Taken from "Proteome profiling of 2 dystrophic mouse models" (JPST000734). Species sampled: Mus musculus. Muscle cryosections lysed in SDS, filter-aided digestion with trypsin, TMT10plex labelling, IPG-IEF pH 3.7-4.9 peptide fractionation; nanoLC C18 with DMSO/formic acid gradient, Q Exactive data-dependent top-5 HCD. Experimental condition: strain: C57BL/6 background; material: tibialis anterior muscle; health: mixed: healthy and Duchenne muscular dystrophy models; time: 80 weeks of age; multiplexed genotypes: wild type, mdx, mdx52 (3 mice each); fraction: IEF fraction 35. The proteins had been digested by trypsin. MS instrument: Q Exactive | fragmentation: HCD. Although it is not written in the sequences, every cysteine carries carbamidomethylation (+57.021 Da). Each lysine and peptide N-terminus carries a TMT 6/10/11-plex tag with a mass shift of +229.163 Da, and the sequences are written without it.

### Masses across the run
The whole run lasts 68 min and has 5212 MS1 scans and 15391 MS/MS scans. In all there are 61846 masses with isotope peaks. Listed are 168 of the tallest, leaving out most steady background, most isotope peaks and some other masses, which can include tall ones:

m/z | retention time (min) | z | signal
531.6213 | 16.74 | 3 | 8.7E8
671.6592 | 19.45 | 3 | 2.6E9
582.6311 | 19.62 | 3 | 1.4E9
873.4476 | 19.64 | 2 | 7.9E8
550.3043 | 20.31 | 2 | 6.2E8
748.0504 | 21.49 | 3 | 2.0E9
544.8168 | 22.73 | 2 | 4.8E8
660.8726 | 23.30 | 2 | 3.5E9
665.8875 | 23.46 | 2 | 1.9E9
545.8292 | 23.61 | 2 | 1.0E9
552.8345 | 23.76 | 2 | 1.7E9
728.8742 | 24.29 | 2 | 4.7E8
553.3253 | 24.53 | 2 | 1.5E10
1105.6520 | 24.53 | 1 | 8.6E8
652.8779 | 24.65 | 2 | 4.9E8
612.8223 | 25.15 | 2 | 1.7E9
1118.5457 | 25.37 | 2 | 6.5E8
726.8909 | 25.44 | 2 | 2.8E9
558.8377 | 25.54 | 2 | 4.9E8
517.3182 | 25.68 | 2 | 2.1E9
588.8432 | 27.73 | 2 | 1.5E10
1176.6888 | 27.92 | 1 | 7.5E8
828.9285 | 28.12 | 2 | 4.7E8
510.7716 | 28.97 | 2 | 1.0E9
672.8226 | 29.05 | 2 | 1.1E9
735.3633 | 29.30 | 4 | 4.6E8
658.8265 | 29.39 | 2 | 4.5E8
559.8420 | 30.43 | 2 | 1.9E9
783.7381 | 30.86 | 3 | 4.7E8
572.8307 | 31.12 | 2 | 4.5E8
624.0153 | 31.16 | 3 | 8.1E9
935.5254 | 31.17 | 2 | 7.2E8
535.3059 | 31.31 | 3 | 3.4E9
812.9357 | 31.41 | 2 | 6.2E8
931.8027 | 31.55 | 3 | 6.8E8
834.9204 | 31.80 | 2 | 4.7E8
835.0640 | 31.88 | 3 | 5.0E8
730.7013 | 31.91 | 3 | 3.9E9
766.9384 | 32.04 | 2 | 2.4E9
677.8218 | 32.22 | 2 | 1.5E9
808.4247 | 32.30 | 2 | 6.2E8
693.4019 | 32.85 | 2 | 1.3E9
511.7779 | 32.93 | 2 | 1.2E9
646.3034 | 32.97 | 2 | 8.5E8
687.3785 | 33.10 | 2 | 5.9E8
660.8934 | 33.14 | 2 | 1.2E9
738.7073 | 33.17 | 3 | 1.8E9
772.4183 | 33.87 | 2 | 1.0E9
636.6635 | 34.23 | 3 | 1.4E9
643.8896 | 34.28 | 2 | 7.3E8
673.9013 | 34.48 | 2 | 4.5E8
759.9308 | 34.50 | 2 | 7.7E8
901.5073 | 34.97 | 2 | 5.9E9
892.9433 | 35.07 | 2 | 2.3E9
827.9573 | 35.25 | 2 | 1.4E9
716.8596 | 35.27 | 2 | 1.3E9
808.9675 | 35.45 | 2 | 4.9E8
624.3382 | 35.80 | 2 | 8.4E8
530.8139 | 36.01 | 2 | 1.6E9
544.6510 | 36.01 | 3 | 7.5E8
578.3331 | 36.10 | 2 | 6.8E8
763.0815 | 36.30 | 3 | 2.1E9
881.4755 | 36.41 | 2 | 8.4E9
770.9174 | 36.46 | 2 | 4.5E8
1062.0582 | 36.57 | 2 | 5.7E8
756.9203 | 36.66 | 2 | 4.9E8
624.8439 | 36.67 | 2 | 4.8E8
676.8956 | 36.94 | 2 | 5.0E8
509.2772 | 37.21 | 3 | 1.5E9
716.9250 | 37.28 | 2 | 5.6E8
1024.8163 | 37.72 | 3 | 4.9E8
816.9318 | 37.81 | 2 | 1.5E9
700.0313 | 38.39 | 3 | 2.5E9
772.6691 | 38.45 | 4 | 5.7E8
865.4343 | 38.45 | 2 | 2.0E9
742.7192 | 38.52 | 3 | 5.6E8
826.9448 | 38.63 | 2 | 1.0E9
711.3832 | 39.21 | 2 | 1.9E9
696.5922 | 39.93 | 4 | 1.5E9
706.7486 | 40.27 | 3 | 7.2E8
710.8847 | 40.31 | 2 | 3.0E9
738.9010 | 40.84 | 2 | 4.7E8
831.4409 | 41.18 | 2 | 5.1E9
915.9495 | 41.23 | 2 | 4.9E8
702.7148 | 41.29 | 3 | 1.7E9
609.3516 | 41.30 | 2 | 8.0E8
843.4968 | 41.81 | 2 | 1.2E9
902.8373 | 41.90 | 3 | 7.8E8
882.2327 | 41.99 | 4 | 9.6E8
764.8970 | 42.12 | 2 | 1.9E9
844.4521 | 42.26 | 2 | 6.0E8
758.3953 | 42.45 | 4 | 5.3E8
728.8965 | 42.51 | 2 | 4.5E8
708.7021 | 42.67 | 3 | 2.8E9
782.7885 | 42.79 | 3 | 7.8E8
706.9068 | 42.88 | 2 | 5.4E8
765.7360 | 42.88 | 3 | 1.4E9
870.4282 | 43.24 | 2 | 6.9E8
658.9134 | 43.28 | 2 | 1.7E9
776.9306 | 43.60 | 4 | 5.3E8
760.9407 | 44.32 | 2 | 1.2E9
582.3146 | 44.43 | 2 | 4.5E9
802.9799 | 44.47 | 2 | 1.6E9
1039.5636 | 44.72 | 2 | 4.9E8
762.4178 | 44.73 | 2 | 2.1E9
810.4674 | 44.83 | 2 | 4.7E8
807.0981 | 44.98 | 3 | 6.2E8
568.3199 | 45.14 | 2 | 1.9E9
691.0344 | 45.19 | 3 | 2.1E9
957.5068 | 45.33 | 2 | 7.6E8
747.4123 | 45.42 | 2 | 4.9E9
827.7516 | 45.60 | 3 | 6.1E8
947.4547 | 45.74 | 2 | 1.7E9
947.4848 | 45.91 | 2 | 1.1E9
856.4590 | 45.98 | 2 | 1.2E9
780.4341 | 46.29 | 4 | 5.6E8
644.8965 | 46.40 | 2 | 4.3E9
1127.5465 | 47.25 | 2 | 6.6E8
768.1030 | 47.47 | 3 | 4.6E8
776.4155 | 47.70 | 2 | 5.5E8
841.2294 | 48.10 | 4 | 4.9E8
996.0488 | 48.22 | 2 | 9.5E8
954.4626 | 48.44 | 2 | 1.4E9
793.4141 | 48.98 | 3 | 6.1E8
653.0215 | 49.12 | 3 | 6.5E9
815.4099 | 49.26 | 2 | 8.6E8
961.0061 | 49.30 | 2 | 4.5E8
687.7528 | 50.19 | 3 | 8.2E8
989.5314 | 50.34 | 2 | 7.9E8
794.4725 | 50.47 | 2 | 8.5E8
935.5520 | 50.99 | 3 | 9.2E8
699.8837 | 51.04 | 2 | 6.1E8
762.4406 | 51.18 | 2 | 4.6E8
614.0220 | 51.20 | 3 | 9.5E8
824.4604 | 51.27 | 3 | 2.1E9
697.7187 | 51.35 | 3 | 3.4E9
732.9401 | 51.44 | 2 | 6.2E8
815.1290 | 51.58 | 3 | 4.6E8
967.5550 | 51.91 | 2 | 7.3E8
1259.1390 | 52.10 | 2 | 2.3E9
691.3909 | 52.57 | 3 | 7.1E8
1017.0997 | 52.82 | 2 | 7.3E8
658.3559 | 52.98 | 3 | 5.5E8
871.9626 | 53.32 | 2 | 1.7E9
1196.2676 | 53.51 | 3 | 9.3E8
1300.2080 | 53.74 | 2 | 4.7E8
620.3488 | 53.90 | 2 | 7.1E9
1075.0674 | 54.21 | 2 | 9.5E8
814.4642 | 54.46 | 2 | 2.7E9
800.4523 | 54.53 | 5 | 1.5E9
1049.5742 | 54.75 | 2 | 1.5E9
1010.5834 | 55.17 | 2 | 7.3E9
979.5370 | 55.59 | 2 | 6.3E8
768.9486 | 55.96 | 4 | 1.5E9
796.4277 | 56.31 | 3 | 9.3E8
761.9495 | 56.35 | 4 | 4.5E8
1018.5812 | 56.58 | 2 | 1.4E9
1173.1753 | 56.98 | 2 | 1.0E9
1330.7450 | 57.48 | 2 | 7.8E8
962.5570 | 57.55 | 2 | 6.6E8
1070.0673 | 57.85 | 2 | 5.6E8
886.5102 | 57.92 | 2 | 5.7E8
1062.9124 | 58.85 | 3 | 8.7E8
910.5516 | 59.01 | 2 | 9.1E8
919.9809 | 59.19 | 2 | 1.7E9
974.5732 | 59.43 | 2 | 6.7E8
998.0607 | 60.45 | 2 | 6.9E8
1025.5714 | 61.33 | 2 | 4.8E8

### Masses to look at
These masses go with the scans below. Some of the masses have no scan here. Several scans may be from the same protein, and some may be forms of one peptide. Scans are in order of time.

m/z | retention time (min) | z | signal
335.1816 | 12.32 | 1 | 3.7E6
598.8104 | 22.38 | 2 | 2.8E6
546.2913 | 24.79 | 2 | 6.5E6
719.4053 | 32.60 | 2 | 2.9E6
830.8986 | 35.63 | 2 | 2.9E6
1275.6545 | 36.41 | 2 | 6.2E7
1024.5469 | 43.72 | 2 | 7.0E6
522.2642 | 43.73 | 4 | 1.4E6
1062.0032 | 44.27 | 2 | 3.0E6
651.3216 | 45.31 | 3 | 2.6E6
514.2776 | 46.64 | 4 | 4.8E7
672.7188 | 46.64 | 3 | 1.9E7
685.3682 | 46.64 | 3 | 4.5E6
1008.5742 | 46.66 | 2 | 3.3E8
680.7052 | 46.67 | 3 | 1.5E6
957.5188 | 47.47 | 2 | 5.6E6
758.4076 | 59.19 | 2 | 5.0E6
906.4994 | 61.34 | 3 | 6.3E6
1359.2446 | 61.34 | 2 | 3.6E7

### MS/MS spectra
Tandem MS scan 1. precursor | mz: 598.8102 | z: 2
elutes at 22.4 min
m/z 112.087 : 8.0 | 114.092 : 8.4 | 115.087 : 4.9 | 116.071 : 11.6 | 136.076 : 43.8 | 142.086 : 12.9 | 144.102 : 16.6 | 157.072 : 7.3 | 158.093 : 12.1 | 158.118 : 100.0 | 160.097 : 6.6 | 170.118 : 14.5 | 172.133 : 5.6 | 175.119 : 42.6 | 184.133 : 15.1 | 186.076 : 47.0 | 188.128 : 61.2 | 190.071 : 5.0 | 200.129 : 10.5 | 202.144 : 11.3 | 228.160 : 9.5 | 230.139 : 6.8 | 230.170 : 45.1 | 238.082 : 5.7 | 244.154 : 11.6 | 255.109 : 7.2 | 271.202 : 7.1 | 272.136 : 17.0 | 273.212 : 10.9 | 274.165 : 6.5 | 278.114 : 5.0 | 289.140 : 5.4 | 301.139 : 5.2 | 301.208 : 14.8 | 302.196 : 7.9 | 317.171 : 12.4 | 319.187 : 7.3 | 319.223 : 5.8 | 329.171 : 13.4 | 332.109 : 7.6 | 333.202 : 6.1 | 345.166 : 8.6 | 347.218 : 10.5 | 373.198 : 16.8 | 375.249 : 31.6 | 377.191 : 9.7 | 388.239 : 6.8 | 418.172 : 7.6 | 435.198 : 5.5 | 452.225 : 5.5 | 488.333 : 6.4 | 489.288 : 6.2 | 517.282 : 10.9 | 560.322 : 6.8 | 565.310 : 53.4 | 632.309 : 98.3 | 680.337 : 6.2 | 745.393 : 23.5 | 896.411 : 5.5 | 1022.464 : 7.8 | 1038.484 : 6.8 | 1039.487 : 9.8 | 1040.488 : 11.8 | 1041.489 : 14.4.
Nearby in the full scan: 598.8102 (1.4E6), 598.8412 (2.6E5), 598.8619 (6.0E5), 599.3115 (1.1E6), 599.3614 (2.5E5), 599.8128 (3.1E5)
Shortlist:
* ASEDIYNR [99%]
Protein: ScFv 6H8 protein (scFv 6H8, Q7TQM2)
Ions assigned: {"632.309": "b4", "565.310": "y4", "230.170": "cleaved tag", "136.076": "immonium Y", "175.119": "y1", "745.393": "b5", "272.136": "y2-NH3", "301.208": "b1", "158.093": "y1-NH3", "273.212": "a1", "517.282": "b3", "112.087": "immonium R-NH3", "332.109": "SED internal", "388.239": "b2", "680.337": "y5", "489.288": "a3", "435.198": "y3-NH3", "896.411": "y7", "452.225": "y3"}

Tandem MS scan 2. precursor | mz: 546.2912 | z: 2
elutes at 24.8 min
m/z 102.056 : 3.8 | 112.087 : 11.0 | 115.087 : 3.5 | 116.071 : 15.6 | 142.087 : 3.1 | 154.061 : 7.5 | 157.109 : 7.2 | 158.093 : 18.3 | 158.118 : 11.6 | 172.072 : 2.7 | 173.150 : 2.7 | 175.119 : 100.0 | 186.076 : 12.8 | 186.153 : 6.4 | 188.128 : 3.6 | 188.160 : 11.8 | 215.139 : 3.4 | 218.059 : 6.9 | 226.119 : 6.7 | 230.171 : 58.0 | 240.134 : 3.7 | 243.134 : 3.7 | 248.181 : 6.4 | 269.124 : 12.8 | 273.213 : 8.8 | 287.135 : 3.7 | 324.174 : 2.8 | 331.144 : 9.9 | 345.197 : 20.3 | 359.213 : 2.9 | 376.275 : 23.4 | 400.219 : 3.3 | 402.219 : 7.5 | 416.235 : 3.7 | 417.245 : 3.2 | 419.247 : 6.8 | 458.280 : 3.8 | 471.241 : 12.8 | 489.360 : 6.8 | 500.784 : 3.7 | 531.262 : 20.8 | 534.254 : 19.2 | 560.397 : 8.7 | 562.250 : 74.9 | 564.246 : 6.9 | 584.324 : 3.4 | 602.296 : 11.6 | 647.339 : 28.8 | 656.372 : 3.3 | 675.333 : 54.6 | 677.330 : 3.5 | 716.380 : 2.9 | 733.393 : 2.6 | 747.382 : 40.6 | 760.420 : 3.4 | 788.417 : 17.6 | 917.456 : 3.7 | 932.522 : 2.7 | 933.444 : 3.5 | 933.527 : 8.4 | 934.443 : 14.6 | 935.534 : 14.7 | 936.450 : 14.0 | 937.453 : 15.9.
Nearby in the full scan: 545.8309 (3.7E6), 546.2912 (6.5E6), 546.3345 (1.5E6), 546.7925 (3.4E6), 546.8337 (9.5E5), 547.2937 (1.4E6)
Shortlist:
* DGCIIER [98%]
Protein: ATP-binding cassette sub-family B member 6 (Abcb6, Q9DC29)
Ions assigned: {"175.119": "y1", "562.250": "b3", "230.171": "cleaved tag", "675.333": "b4", "747.382": "y6", "647.339": "a4", "345.197": "b1", "534.254": "a3", "158.093": "y1-NH3", "788.417": "b5", "112.087": "immonium R-NH3", "331.144": "GCI internal", "402.219": "b2", "157.109": "y1-H2O", "218.059": "GC internal", "102.056": "immonium E", "243.134": "IE internal", "287.135": "y2-NH3", "917.456": "b6", "760.420": "a5", "215.139": "IE-CO internal", "400.219": "y3-NH3", "417.245": "y3"}

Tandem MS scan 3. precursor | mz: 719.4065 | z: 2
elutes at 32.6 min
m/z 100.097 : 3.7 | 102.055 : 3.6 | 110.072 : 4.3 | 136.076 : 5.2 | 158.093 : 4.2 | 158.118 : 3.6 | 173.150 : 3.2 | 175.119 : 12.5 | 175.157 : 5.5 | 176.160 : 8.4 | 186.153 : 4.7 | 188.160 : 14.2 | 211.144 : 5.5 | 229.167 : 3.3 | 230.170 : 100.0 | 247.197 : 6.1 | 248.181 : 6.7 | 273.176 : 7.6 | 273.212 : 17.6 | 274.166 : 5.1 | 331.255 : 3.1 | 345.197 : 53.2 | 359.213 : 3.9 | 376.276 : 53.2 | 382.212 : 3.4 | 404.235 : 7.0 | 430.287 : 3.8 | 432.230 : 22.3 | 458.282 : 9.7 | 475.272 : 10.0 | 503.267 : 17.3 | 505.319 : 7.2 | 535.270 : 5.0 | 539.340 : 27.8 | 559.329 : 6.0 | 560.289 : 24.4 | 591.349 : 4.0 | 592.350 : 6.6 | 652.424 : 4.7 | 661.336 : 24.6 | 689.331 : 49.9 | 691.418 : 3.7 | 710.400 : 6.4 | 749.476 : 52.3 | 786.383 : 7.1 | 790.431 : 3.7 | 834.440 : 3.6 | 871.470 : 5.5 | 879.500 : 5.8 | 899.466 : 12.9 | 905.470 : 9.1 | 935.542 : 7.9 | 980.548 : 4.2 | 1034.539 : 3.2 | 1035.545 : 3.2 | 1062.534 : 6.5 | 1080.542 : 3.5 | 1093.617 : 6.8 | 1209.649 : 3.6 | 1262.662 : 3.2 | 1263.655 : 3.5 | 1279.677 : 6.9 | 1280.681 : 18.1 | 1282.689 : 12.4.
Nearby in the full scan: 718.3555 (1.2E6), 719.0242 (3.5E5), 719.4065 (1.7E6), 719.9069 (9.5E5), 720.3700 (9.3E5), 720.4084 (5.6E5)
Shortlist:
* DSAGEPLYK [99%]
Protein: Plexin-B2 (Plxnb2, B2RXS4)
Ions assigned: {"230.170": "cleaved tag", "376.276": "y1", "345.197": "b1", "749.476": "y4", "689.331": "b5", "539.340": "y2", "661.336": "a5", "560.289": "b4", "432.230": "b2", "503.267": "b3", "899.466": "b7", "475.272": "a3", "935.542": "y6", "786.383": "b6", "404.235": "a2", "1093.617": "y8", "1062.534": "b8", "710.400": "prec-H2O^2", "211.144": "PL internal", "871.470": "a7", "136.076": "immonium Y", "652.424": "y3", "102.055": "immonium E", "1035.545": "a8+i", "1034.539": "a8"}

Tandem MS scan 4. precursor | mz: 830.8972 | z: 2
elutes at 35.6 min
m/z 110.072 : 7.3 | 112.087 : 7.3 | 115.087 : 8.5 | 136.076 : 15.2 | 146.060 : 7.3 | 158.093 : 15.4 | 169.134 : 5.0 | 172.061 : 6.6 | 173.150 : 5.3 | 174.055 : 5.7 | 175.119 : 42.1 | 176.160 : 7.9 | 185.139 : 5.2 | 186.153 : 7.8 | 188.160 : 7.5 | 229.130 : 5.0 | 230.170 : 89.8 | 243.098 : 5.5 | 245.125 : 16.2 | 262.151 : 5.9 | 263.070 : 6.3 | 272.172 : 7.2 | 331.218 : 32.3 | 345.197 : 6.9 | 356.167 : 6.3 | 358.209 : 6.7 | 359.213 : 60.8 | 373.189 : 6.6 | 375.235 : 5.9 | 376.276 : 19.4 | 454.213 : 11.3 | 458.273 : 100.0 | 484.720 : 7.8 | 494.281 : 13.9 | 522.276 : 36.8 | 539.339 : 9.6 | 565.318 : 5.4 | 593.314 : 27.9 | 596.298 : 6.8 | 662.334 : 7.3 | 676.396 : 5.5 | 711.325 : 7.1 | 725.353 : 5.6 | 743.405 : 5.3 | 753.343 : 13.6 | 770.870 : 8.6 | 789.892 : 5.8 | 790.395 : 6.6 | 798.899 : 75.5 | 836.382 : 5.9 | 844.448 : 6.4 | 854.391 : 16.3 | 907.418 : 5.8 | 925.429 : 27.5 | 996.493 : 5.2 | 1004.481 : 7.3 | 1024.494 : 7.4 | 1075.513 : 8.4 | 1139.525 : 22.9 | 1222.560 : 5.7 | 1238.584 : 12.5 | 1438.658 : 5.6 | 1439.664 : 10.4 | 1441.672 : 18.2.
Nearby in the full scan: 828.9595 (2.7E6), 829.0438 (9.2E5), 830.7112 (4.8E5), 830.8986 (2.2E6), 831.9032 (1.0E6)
Shortlist:
* EYACTAVDM(+15.99)ISR [99%]
Protein: Glycerol-3-phosphate dehydrogenase, mitochondrial (Gpd2, Q64521)
Ions assigned: {"458.273": "y4-CH4SO", "230.170": "cleaved tag", "798.899": "prec-CH4SO^2", "359.213": "b1", "175.119": "y1", "522.276": "b2", "331.218": "a1", "593.314": "b3", "925.429": "b6", "1139.525": "b8", "854.391": "b5", "245.125": "y2-NH3", "158.093": "y1-NH3", "136.076": "immonium Y", "494.281": "a2", "753.343": "b4", "1238.584": "y11-CH4SO", "1024.494": "b7", "112.087": "immonium R-NH3", "1004.481": "y9-CH4SO", "358.209": "y3-NH3", "844.448": "y8-CH4SO", "836.382": "b5-H2O", "262.151": "y2", "375.235": "y3", "907.418": "b6-H2O", "1222.560": "b9-CH4SO", "725.353": "a4", "565.318": "a3", "743.405": "y7-CH4SO"}

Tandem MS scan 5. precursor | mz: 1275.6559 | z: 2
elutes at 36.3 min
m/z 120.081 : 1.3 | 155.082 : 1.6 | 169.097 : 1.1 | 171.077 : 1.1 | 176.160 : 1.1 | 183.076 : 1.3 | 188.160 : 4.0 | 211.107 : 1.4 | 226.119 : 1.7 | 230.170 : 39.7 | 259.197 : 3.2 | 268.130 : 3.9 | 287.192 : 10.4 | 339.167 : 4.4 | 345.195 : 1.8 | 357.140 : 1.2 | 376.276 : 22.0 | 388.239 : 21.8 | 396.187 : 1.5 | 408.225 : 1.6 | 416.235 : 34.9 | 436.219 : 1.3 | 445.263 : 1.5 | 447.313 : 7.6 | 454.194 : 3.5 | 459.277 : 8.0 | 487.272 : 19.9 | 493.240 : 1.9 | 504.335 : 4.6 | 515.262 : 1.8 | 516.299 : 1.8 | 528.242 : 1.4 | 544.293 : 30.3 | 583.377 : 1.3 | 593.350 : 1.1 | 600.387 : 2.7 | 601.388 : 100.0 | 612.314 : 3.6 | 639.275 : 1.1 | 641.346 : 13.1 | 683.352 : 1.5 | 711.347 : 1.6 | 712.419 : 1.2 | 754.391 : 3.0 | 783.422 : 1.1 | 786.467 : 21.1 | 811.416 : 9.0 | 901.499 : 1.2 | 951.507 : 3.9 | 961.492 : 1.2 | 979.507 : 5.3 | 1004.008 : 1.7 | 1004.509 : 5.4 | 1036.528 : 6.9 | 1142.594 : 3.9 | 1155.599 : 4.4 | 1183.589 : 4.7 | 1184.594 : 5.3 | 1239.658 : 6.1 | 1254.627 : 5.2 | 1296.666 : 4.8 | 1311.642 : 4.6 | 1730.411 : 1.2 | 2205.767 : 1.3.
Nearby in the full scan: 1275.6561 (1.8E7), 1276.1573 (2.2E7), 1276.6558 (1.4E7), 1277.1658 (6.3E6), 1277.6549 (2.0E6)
Shortlist:
* GEAGPP(+15.99)GPAGFAGPP(+15.99)GADGQPGAK [75%]
Protein: Collagen alpha-1(I) chain (Col1a1, P11087), if the peptide is right
Ions assigned: {"601.388": "y4", "230.170": "cleaved tag", "416.235": "b2", "544.293": "b4", "376.276": "y1", "388.239": "a2", "786.467": "y6", "487.272": "b3", "641.346": "b5", "287.192": "b1", "811.416": "b7", "459.277": "a3", "447.313": "y2", "1036.528": "b10", "1239.658": "y11", "979.507": "b9", "1184.594": "b11+i", "1254.627": "b12", "1296.666": "y12", "1183.589": "b11", "504.335": "y3", "1155.599": "a11", "339.167": "AGPP(+15.99) internal", "268.130": "GPP(+15.99) internal", "1142.594": "y10", "951.507": "a9", "454.194": "PP(+15.99)GAD internal", "259.197": "a1", "754.391": "b6", "493.240": "PP(+15.99)GPAG internal", "516.299": "a4", "1004.008": "y20^2", "226.119": "QP internal", "155.082": "GP internal", "396.187": "P(+15.99)GPAG internal", "211.107": "PP(+15.99) internal", "436.219": "PP(+15.99)GPA internal", "583.377": "y4-H2O", "120.081": "immonium F", "357.140": "P(+15.99)GAD internal", "901.499": "y7", "712.419": "y5-NH3", "961.492": "b9-H2O", "171.077": "P(+15.99)G internal", "783.422": "a7", "169.097": "PA internal"}

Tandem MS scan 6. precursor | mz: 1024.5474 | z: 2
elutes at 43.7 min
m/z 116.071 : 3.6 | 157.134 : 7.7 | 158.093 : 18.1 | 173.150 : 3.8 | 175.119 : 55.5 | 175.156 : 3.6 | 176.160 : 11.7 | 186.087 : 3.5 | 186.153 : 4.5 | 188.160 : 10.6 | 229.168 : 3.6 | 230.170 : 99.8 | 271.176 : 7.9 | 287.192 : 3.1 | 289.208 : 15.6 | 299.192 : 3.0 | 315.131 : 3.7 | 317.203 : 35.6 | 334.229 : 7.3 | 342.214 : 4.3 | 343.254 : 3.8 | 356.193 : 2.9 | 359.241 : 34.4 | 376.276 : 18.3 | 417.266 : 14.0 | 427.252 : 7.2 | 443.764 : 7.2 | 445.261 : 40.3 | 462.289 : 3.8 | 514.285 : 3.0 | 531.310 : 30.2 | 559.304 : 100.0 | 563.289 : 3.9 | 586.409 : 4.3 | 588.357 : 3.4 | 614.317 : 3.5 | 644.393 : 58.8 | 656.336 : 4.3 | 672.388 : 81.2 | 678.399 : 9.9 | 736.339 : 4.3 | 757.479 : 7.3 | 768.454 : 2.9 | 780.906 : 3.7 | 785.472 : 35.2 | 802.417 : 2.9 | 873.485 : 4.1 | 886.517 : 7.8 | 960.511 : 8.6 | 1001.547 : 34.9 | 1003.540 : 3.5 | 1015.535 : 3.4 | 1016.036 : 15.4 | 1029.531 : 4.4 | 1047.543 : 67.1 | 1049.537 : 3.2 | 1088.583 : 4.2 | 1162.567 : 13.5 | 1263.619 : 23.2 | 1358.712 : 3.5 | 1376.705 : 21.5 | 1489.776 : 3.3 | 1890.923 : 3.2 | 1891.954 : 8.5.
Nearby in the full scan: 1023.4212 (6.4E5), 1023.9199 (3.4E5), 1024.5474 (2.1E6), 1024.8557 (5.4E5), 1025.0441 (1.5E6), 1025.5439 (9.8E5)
Shortlist:
* SQNIITDSSSLNAEAIR [99%]
Protein: Spectrin beta chain, non-erythrocytic 1 (Sptbn1, Q62261)
Ions assigned: {"559.304": "b3", "230.170": "cleaved tag", "672.388": "b4", "1047.543": "y10", "644.393": "a4", "175.119": "y1", "445.261": "b2", "317.203": "b1", "785.472": "b5", "1001.547": "b7", "359.241": "y3", "531.310": "a3", "1263.619": "y12", "1376.705": "y13", "158.093": "y1-NH3", "289.208": "a1", "1016.036": "prec-NH3^2", "417.266": "a2", "1162.567": "y11", "960.511": "y9", "271.176": "y2-NH3", "886.517": "b6", "757.479": "a5", "427.252": "b2-H2O", "1029.531": "y10-H2O", "656.336": "y6-NH3", "342.214": "y3-NH3", "1088.583": "b8", "873.485": "y8", "315.131": "NAE internal", "186.087": "NA internal", "1358.712": "b11-NH3", "1015.535": "prec-H2O^2", "1489.776": "b12", "356.193": "QNI internal", "802.417": "y15^2"}

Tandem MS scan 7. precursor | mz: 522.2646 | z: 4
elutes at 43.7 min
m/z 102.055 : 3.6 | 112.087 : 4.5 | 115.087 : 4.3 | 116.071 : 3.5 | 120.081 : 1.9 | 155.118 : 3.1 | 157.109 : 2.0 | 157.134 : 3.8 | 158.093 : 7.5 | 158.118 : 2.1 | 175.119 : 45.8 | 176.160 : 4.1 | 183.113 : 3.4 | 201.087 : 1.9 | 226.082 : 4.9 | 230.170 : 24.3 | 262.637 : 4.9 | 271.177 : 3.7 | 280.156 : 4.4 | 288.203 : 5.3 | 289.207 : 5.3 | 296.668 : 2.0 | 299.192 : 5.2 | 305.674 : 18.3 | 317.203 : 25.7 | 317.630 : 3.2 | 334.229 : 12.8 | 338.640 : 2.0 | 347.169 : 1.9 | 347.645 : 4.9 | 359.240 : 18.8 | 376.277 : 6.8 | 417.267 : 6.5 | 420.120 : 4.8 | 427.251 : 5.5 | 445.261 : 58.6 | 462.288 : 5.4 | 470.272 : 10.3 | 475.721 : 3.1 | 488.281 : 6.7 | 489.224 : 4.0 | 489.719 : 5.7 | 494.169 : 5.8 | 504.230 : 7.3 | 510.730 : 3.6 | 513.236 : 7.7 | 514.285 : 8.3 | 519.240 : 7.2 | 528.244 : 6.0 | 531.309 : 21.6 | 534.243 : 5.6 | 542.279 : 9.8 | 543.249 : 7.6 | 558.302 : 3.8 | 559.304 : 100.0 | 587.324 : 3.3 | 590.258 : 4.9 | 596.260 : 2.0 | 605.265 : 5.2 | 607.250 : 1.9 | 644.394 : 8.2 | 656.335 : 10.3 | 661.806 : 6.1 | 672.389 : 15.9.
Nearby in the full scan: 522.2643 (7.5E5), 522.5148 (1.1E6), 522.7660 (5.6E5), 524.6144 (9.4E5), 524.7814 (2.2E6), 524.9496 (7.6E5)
Compared with scan 6, the neutral mass is about 37.95 Da heavier. Shared peaks include that scan's b1, b2, b3, b4, y1 and y3.
Shortlist:
* SQNIITDSSSLNAEAIR with a calcium ion in place of two protons (+37.947 Da); the site is not settled [90%]
Protein: Spectrin beta chain, non-erythrocytic 1 (Sptbn1, Q62261)
Ions assigned: {"559.304": "b3", "445.261": "b2", "175.119": "y1", "317.203": "b1", "230.170": "cleaved tag", "531.309": "a3", "359.240": "y3", "672.389": "b4", "542.279": "b3-NH3", "644.394": "a4", "543.249": "y10^2", "158.093": "y1-NH3", "417.267": "a2", "534.243": "y10-H2O^2", "427.251": "b2-H2O", "289.207": "a1", "288.203": "y2", "347.645": "y6-NH3^2", "112.087": "immonium R-NH3", "271.177": "y2-NH3", "157.109": "y1-H2O"}

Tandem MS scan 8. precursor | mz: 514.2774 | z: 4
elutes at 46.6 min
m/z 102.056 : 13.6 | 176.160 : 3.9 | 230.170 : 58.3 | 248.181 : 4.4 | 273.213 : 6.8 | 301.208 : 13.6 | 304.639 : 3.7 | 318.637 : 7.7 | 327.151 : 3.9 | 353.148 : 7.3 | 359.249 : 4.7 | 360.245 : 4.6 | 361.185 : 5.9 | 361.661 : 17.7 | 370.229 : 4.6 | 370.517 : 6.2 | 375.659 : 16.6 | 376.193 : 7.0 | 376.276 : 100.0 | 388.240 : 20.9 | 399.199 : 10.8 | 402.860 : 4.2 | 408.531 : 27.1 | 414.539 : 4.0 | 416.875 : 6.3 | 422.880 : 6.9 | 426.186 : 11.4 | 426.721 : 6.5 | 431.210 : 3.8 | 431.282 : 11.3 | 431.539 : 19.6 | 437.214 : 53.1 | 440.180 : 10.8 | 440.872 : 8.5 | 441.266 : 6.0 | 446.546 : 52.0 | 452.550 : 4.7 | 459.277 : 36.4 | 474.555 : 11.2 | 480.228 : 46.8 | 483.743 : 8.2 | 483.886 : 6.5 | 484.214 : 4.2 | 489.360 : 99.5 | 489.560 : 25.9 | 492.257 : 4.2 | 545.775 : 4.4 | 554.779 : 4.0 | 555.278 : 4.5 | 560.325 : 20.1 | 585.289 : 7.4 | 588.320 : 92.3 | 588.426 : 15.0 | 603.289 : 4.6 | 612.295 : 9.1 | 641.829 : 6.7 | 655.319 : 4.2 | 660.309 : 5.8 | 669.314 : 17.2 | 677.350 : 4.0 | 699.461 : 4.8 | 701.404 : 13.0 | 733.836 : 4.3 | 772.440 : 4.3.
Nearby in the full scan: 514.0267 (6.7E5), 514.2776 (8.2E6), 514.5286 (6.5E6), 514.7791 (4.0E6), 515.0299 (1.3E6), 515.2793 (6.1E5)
Shortlist:
* ASAELALGENNEVLK and a calcium ion in place of two protons (+37.947 Da), position not fixed by the fragments [90%]
Protein: Aspartate aminotransferase, mitochondrial (Got2, P05202)
Ions assigned: {"376.276": "y1", "489.360": "y2", "588.320": "b4", "230.170": "cleaved tag", "459.277": "b3", "388.240": "b2", "560.325": "a4", "588.426": "y3", "301.208": "b1", "102.056": "immonium E", "701.404": "b5", "431.282": "a3", "585.289": "y8^2", "273.213": "a1", "641.829": "y9^2", "441.266": "b3-H2O", "699.461": "y4-H2O", "359.249": "y1-NH3", "370.229": "b2-H2O", "360.245": "a2", "772.440": "b6", "677.350": "y10^2"}

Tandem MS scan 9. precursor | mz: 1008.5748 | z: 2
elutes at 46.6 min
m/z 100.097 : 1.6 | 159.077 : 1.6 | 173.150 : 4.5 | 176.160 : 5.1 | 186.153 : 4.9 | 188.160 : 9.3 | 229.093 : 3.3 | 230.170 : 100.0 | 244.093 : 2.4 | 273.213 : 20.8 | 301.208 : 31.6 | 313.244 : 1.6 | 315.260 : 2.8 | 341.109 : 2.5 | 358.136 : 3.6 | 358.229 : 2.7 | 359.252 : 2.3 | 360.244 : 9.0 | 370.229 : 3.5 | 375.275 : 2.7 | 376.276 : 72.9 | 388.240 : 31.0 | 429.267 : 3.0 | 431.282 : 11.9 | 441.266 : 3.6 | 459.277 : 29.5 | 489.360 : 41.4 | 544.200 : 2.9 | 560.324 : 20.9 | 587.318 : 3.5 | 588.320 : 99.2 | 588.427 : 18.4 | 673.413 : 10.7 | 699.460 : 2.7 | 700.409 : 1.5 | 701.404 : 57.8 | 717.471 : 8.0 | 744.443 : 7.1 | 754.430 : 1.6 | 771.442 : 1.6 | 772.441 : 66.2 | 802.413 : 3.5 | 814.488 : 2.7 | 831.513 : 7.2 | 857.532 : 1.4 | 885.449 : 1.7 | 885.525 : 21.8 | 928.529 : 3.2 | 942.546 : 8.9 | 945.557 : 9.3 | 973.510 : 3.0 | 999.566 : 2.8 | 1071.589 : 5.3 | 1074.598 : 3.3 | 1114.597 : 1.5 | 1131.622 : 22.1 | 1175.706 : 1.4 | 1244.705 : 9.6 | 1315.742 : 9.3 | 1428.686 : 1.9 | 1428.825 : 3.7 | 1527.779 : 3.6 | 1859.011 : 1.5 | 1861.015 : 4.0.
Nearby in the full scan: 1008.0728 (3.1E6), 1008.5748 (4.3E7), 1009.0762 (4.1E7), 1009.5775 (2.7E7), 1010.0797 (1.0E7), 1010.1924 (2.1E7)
Against scan 8, the neutral mass is about 37.95 Da lighter. Shared peaks include scan 8's b2, b3, b4, b5, b6, y1, y2 and y3.
Shortlist:
* ASAELALGENNEVLK [99%]
Protein: Aspartate aminotransferase, mitochondrial (Got2, P05202)
Ions assigned: {"230.170": "cleaved tag", "588.320": "b4", "376.276": "y1", "772.441": "b6", "701.404": "b5", "489.360": "y2", "301.208": "b1", "388.240": "b2", "459.277": "b3", "1131.622": "y8", "885.525": "b7", "560.324": "a4", "273.213": "a1", "588.427": "y3", "431.282": "a3", "673.413": "a5", "1244.705": "y9", "1315.742": "y10", "945.557": "y6", "360.244": "a2", "942.546": "b8", "717.471": "y4", "831.513": "y5", "744.443": "a6", "1071.589": "b9", "1428.825": "y11", "1527.779": "b13", "441.266": "b3-H2O", "358.136": "ENN internal", "370.229": "b2-H2O", "1074.598": "y7", "229.093": "NN internal", "928.529": "y6-NH3", "999.566": "prec-H2O^2", "814.488": "y5-NH3", "699.460": "y4-H2O", "244.093": "EN internal", "359.252": "y1-NH3", "159.077": "SA internal", "754.430": "b6-H2O", "1114.597": "y8-NH3", "857.532": "a7"}

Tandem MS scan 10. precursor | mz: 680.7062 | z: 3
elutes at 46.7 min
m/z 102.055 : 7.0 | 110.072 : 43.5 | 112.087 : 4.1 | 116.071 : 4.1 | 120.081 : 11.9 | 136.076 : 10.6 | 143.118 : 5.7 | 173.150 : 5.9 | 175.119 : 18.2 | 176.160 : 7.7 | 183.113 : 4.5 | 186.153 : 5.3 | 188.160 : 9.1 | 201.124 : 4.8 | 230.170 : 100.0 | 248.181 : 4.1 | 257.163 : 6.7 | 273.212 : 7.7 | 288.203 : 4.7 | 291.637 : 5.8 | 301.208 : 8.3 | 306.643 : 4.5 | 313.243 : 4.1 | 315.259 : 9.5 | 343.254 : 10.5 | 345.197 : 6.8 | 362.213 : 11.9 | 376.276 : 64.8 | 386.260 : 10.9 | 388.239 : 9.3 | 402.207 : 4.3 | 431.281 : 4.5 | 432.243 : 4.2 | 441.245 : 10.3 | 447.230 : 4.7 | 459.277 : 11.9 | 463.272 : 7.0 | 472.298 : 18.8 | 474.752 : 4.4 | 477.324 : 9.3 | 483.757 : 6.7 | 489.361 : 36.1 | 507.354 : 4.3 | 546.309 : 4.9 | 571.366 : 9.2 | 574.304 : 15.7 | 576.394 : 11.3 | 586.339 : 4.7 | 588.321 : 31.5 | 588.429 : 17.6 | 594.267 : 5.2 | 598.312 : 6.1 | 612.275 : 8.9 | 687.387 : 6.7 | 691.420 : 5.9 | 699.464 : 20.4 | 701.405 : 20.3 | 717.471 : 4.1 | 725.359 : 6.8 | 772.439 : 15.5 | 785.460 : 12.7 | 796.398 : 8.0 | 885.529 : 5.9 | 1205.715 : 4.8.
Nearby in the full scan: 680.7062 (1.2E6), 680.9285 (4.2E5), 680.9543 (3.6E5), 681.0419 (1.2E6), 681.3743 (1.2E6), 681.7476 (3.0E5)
Against scan 9, this peptide measures about 23.96 Da heavier. The peaks in common include that scan's b1, b2, b3, y1, y2, y3 and y4. Shifted by that mass: that scan's b4 to 612.275, b5 to 725.359, b6 to 796.398.
Shortlist:
* ASAELALGENNEVLK, carrying an aluminium ion in place of three protons (+23.958 Da) at an undetermined site [90%]
Protein: Aspartate aminotransferase, mitochondrial (Got2, P05202)
Ions assigned: {"230.170": "cleaved tag", "376.276": "y1", "489.361": "y2", "699.464": "y4-H2O", "588.429": "y3", "459.277": "b3", "388.239": "b2", "612.275": "b4", "301.208": "b1", "796.398": "b6", "273.212": "a1", "102.055": "immonium E", "725.359": "b5", "594.267": "b4-H2O", "431.281": "a3", "717.471": "y4"}

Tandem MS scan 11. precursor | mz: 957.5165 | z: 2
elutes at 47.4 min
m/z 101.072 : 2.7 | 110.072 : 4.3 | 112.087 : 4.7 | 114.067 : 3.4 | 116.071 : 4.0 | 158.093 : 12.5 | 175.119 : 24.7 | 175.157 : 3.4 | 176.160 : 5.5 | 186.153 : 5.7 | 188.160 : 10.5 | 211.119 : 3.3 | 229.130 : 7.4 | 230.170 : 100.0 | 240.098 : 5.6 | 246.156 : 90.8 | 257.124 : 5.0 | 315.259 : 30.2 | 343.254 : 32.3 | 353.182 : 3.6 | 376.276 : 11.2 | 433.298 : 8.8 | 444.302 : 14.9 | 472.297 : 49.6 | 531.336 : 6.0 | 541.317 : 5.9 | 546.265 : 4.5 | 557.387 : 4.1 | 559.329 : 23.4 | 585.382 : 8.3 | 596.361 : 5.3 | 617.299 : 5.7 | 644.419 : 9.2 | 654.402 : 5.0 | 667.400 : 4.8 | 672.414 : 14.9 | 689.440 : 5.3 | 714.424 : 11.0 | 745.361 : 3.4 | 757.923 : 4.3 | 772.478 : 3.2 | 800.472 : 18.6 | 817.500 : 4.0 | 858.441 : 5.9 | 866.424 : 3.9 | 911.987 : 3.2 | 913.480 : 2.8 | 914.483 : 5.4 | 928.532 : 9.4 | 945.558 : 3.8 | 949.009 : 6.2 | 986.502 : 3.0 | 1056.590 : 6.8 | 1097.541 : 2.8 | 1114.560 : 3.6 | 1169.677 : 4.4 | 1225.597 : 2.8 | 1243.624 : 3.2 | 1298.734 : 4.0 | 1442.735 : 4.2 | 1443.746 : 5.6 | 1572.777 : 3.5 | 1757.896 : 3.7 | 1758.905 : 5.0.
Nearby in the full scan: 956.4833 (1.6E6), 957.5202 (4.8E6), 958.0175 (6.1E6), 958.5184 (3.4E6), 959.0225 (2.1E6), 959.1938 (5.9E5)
Shortlist:
* LESLQQQLQAANDAR [99%]
Protein: Nuclear mitotic apparatus protein 1 (Numa1, E9Q7G0)
Ions assigned: {"230.170": "cleaved tag", "246.156": "y2", "472.297": "b2", "343.254": "b1", "315.259": "a1", "175.119": "y1", "559.329": "b3", "800.472": "b5", "444.302": "a2", "672.414": "b4", "158.093": "y1-NH3", "928.532": "b6", "644.419": "a4", "229.130": "y2-NH3", "1056.590": "b7", "949.009": "prec-NH3^2", "531.336": "a3", "858.441": "y8", "541.317": "b3-H2O", "617.299": "y6", "1443.746": "y13+i", "257.124": "QQ internal", "654.402": "b4-H2O", "112.087": "immonium R-NH3", "546.265": "y5", "1169.677": "b8", "1442.735": "y13", "1114.560": "y10", "745.361": "y7", "772.478": "a5", "986.502": "y9", "1225.597": "y11-NH3", "1097.541": "y10-NH3", "101.072": "immonium Q"}

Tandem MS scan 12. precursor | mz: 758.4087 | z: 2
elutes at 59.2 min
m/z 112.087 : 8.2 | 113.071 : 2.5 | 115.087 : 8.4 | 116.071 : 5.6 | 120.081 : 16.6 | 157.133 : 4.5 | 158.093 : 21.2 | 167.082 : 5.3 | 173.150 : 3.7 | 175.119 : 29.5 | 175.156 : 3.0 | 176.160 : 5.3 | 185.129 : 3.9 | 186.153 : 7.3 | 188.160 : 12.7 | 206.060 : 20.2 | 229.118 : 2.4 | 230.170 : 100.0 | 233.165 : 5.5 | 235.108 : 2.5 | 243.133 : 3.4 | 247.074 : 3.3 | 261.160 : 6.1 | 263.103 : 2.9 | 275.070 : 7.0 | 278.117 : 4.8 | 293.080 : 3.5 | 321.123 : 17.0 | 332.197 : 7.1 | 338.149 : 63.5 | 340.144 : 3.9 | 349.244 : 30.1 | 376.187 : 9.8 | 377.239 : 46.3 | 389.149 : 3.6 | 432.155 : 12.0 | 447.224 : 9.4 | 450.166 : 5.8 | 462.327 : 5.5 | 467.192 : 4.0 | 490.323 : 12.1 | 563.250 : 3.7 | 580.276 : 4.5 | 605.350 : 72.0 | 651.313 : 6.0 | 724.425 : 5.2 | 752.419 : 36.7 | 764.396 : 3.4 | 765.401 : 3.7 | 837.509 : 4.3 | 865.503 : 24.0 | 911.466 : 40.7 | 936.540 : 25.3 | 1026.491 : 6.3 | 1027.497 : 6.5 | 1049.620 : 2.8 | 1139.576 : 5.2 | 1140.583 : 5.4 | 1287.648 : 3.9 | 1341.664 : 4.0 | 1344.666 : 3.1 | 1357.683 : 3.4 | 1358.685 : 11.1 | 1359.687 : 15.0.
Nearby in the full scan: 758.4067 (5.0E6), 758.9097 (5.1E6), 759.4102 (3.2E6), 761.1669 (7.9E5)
Shortlist:
* FIDFLAIEM(+31.99)R [90%]
Protein: Laminin subunit alpha-2 (Lama2, Q60675)
Ions assigned: {"230.170": "cleaved tag", "605.350": "b3", "338.149": "y2", "377.239": "b1", "911.466": "y7", "752.419": "b4", "349.244": "a1", "175.119": "y1", "936.540": "b6", "865.503": "b5", "158.093": "y1-NH3", "321.123": "y2-NH3", "120.081": "immonium F", "490.323": "b2", "376.187": "IDF internal", "447.224": "DFLA internal", "112.087": "immonium R-NH3", "332.197": "FLA internal", "275.070": "EM(+31.99)-H2O internal", "1027.497": "y8+i", "1026.491": "y8", "261.160": "FL internal", "651.313": "y5", "450.166": "y3-NH3", "462.327": "a2", "233.165": "FL-CO internal", "1140.583": "y9+i", "1139.576": "y9", "724.425": "a4", "157.133": "LA-CO internal", "580.276": "y4", "837.509": "a5", "467.192": "y3", "185.129": "LA internal", "563.250": "y4-NH3", "293.080": "EM(+31.99) internal", "764.396": "y6", "243.133": "IE internal", "263.103": "DF internal", "1049.620": "b7", "235.108": "DF-CO internal", "229.118": "ID internal"}

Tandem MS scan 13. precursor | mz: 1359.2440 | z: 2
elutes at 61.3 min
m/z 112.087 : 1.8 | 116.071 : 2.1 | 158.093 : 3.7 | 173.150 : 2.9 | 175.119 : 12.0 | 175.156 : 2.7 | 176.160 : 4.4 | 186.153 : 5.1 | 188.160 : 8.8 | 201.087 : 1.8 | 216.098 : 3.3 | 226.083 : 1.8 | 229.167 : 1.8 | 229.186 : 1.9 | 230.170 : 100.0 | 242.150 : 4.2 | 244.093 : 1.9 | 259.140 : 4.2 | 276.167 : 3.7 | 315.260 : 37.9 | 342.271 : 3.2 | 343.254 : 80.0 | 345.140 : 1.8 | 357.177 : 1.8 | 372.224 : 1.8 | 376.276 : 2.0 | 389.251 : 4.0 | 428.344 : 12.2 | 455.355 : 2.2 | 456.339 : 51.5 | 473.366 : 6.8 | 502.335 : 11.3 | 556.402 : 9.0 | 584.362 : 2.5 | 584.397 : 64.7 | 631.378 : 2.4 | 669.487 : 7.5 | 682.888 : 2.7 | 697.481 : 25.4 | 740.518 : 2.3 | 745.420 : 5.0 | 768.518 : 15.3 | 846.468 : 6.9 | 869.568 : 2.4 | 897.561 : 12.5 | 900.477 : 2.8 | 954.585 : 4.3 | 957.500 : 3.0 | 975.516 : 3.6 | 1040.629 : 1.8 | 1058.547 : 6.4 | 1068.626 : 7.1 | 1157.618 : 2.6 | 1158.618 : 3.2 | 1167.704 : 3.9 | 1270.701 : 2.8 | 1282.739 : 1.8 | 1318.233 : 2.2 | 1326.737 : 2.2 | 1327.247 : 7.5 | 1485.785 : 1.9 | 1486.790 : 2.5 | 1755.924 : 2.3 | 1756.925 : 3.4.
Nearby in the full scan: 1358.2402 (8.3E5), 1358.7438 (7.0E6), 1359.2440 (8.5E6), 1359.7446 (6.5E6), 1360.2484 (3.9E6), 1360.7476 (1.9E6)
Shortlist:
* LIQLAEGNVNTLVM(+15.99)ETNELLTR picked at isotope +1 [95%]
Protein: Laminin subunit alpha-2 (Lama2, Q60675)
Ions assigned: {"230.170": "cleaved tag", "343.254": "b1", "584.397": "b3", "456.339": "b2", "315.260": "a1", "697.481": "b4", "768.518": "b5", "897.561": "b6", "428.344": "a2", "175.119": "y1", "502.335": "y4", "556.402": "a3", "669.487": "a4", "1327.247": "prec-CH4SO^2+i", "1068.626": "b8", "846.468": "y7", "1058.547": "y9-CH4SO", "745.420": "y6", "954.585": "b7", "242.150": "IQ internal", "259.140": "y2-NH3", "389.251": "y3", "1167.704": "b9", "276.167": "y2", "158.093": "y1-NH3", "975.516": "y8", "1756.925": "y16-CH4SO+i", "216.098": "NT internal", "1158.618": "y10-CH4SO+i", "957.500": "y8-H2O", "1270.701": "y11-CH4SO", "1157.618": "y10-CH4SO", "1486.790": "y13-CH4SO+i", "631.378": "y5", "869.568": "a6", "1755.924": "y16-CH4SO", "1326.737": "prec-CH4SO^2", "1485.785": "y13-CH4SO", "244.093": "NE internal", "372.224": "y3-NH3", "201.087": "AE internal", "345.140": "ETN internal", "226.083": "NE-H2O internal", "112.087": "immonium R-NH3", "1040.629": "a8", "357.177": "NEL internal"}

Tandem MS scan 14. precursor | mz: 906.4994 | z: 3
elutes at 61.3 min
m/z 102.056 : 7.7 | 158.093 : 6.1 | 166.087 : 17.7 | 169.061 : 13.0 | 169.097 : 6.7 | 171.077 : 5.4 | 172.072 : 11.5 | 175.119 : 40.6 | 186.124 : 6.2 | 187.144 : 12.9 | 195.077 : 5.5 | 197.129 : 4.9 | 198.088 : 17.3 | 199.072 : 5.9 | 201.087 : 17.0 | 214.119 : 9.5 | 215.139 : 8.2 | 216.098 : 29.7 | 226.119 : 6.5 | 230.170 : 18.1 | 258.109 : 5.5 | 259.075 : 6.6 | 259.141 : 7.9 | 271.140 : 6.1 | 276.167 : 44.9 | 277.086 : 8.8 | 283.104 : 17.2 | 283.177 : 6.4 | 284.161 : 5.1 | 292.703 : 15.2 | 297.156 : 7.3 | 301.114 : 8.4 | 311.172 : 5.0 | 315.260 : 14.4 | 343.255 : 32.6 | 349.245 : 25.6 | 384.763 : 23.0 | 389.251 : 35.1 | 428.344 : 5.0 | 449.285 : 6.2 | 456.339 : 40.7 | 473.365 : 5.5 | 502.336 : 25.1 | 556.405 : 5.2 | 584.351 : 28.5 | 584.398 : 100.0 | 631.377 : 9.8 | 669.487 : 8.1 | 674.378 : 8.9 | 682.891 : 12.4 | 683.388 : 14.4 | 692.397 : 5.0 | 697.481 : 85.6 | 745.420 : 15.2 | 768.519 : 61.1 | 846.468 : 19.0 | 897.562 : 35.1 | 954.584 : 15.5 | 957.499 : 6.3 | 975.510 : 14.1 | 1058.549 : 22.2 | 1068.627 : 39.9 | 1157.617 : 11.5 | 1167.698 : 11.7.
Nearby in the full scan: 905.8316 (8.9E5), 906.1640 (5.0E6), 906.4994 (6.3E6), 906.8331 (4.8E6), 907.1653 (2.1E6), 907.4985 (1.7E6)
Shortlist:
* LIQLAEGNVNTLVM(+15.99)ETNELLTR picked at isotope +1 [98%]
Protein: Laminin subunit alpha-2 (Lama2, Q60675)
Ions assigned: {"584.398": "b3", "697.481": "b4", "768.519": "b5", "276.167": "y2", "456.339": "b2", "175.119": "y1", "1068.627": "b8", "897.562": "b6", "389.251": "y3", "343.255": "b1", "216.098": "NT internal", "502.336": "y4", "1058.549": "y9-CH4SO", "846.468": "y7", "230.170": "cleaved tag", "198.088": "NT-H2O internal", "283.104": "EGN-H2O internal", "201.087": "AE internal", "954.584": "b7", "745.420": "y6", "315.260": "a1", "975.510": "y8", "187.144": "TL-CO internal", "1167.698": "b9", "1157.617": "y10-CH4SO", "172.072": "GN internal", "631.377": "y5", "214.119": "NV internal", "277.086": "M(+15.99)E internal", "301.114": "EGN internal", "215.139": "TL internal", "669.487": "a4", "259.141": "y2-NH3", "102.056": "immonium E", "259.075": "M(+15.99)E-H2O internal", "957.499": "y8-H2O", "186.124": "y3-H2O^2", "271.140": "GNV internal", "158.093": "y1-NH3", "258.109": "AEG internal", "556.405": "a3", "428.344": "a2", "197.129": "TL-H2O internal"}

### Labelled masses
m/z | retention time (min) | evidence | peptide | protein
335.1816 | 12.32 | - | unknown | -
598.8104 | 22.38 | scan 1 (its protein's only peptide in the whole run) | ASEDIYNR | scFv 6H8 (rests on one peptide)
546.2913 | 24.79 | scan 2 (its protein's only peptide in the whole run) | DGCIIER | Abcb6 (rests on one peptide)
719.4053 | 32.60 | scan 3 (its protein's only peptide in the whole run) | DSAGEPLYK | Plxnb2 (rests on one peptide)
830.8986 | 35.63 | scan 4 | EYACTAVDM(+15.99)ISR | Gpd2
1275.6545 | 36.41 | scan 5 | GEAGPP(+15.99)GPAGFAGPP(+15.99)GADGQPGAK (uncertain) | Col1a1, if the peptide is right
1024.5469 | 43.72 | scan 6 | SQNIITDSSSLNAEAIR | Sptbn1
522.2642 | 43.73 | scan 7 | SQNIITDSSSLNAEAIR with a calcium ion in place of two protons (+37.947 Da); the site is not settled | Sptbn1
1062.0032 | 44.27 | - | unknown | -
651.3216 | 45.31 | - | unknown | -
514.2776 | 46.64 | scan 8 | ASAELALGENNEVLK and a calcium ion in place of two protons (+37.947 Da), position not fixed by the fragments | Got2
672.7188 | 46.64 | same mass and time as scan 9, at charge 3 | ASAELALGENNEVLK | Got2
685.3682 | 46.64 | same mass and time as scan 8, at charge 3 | ASAELALGENNEVLK and a calcium ion in place of two protons (+37.947 Da), position not fixed by the fragments | Got2
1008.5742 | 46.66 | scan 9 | ASAELALGENNEVLK | Got2
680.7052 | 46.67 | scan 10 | ASAELALGENNEVLK + an aluminium ion in place of three protons (+23.958 Da) (site open) | Got2
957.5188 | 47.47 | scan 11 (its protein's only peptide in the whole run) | LESLQQQLQAANDAR | Numa1 (rests on one peptide)
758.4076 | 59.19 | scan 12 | FIDFLAIEM(+31.99)R | Lama2
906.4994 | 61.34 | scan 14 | LIQLAEGNVNTLVM(+15.99)ETNELLTR picked at isotope +1 | Lama2
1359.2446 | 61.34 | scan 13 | LIQLAEGNVNTLVM(+15.99)ETNELLTR picked at isotope +1 | Lama2

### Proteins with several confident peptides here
- Scans 12, 13 and 14: 2 peptides of Laminin subunit alpha-2 (Lama2, Q60675). These scans cover residues 1628-1649 and 2187-2196 of its 3118 residues.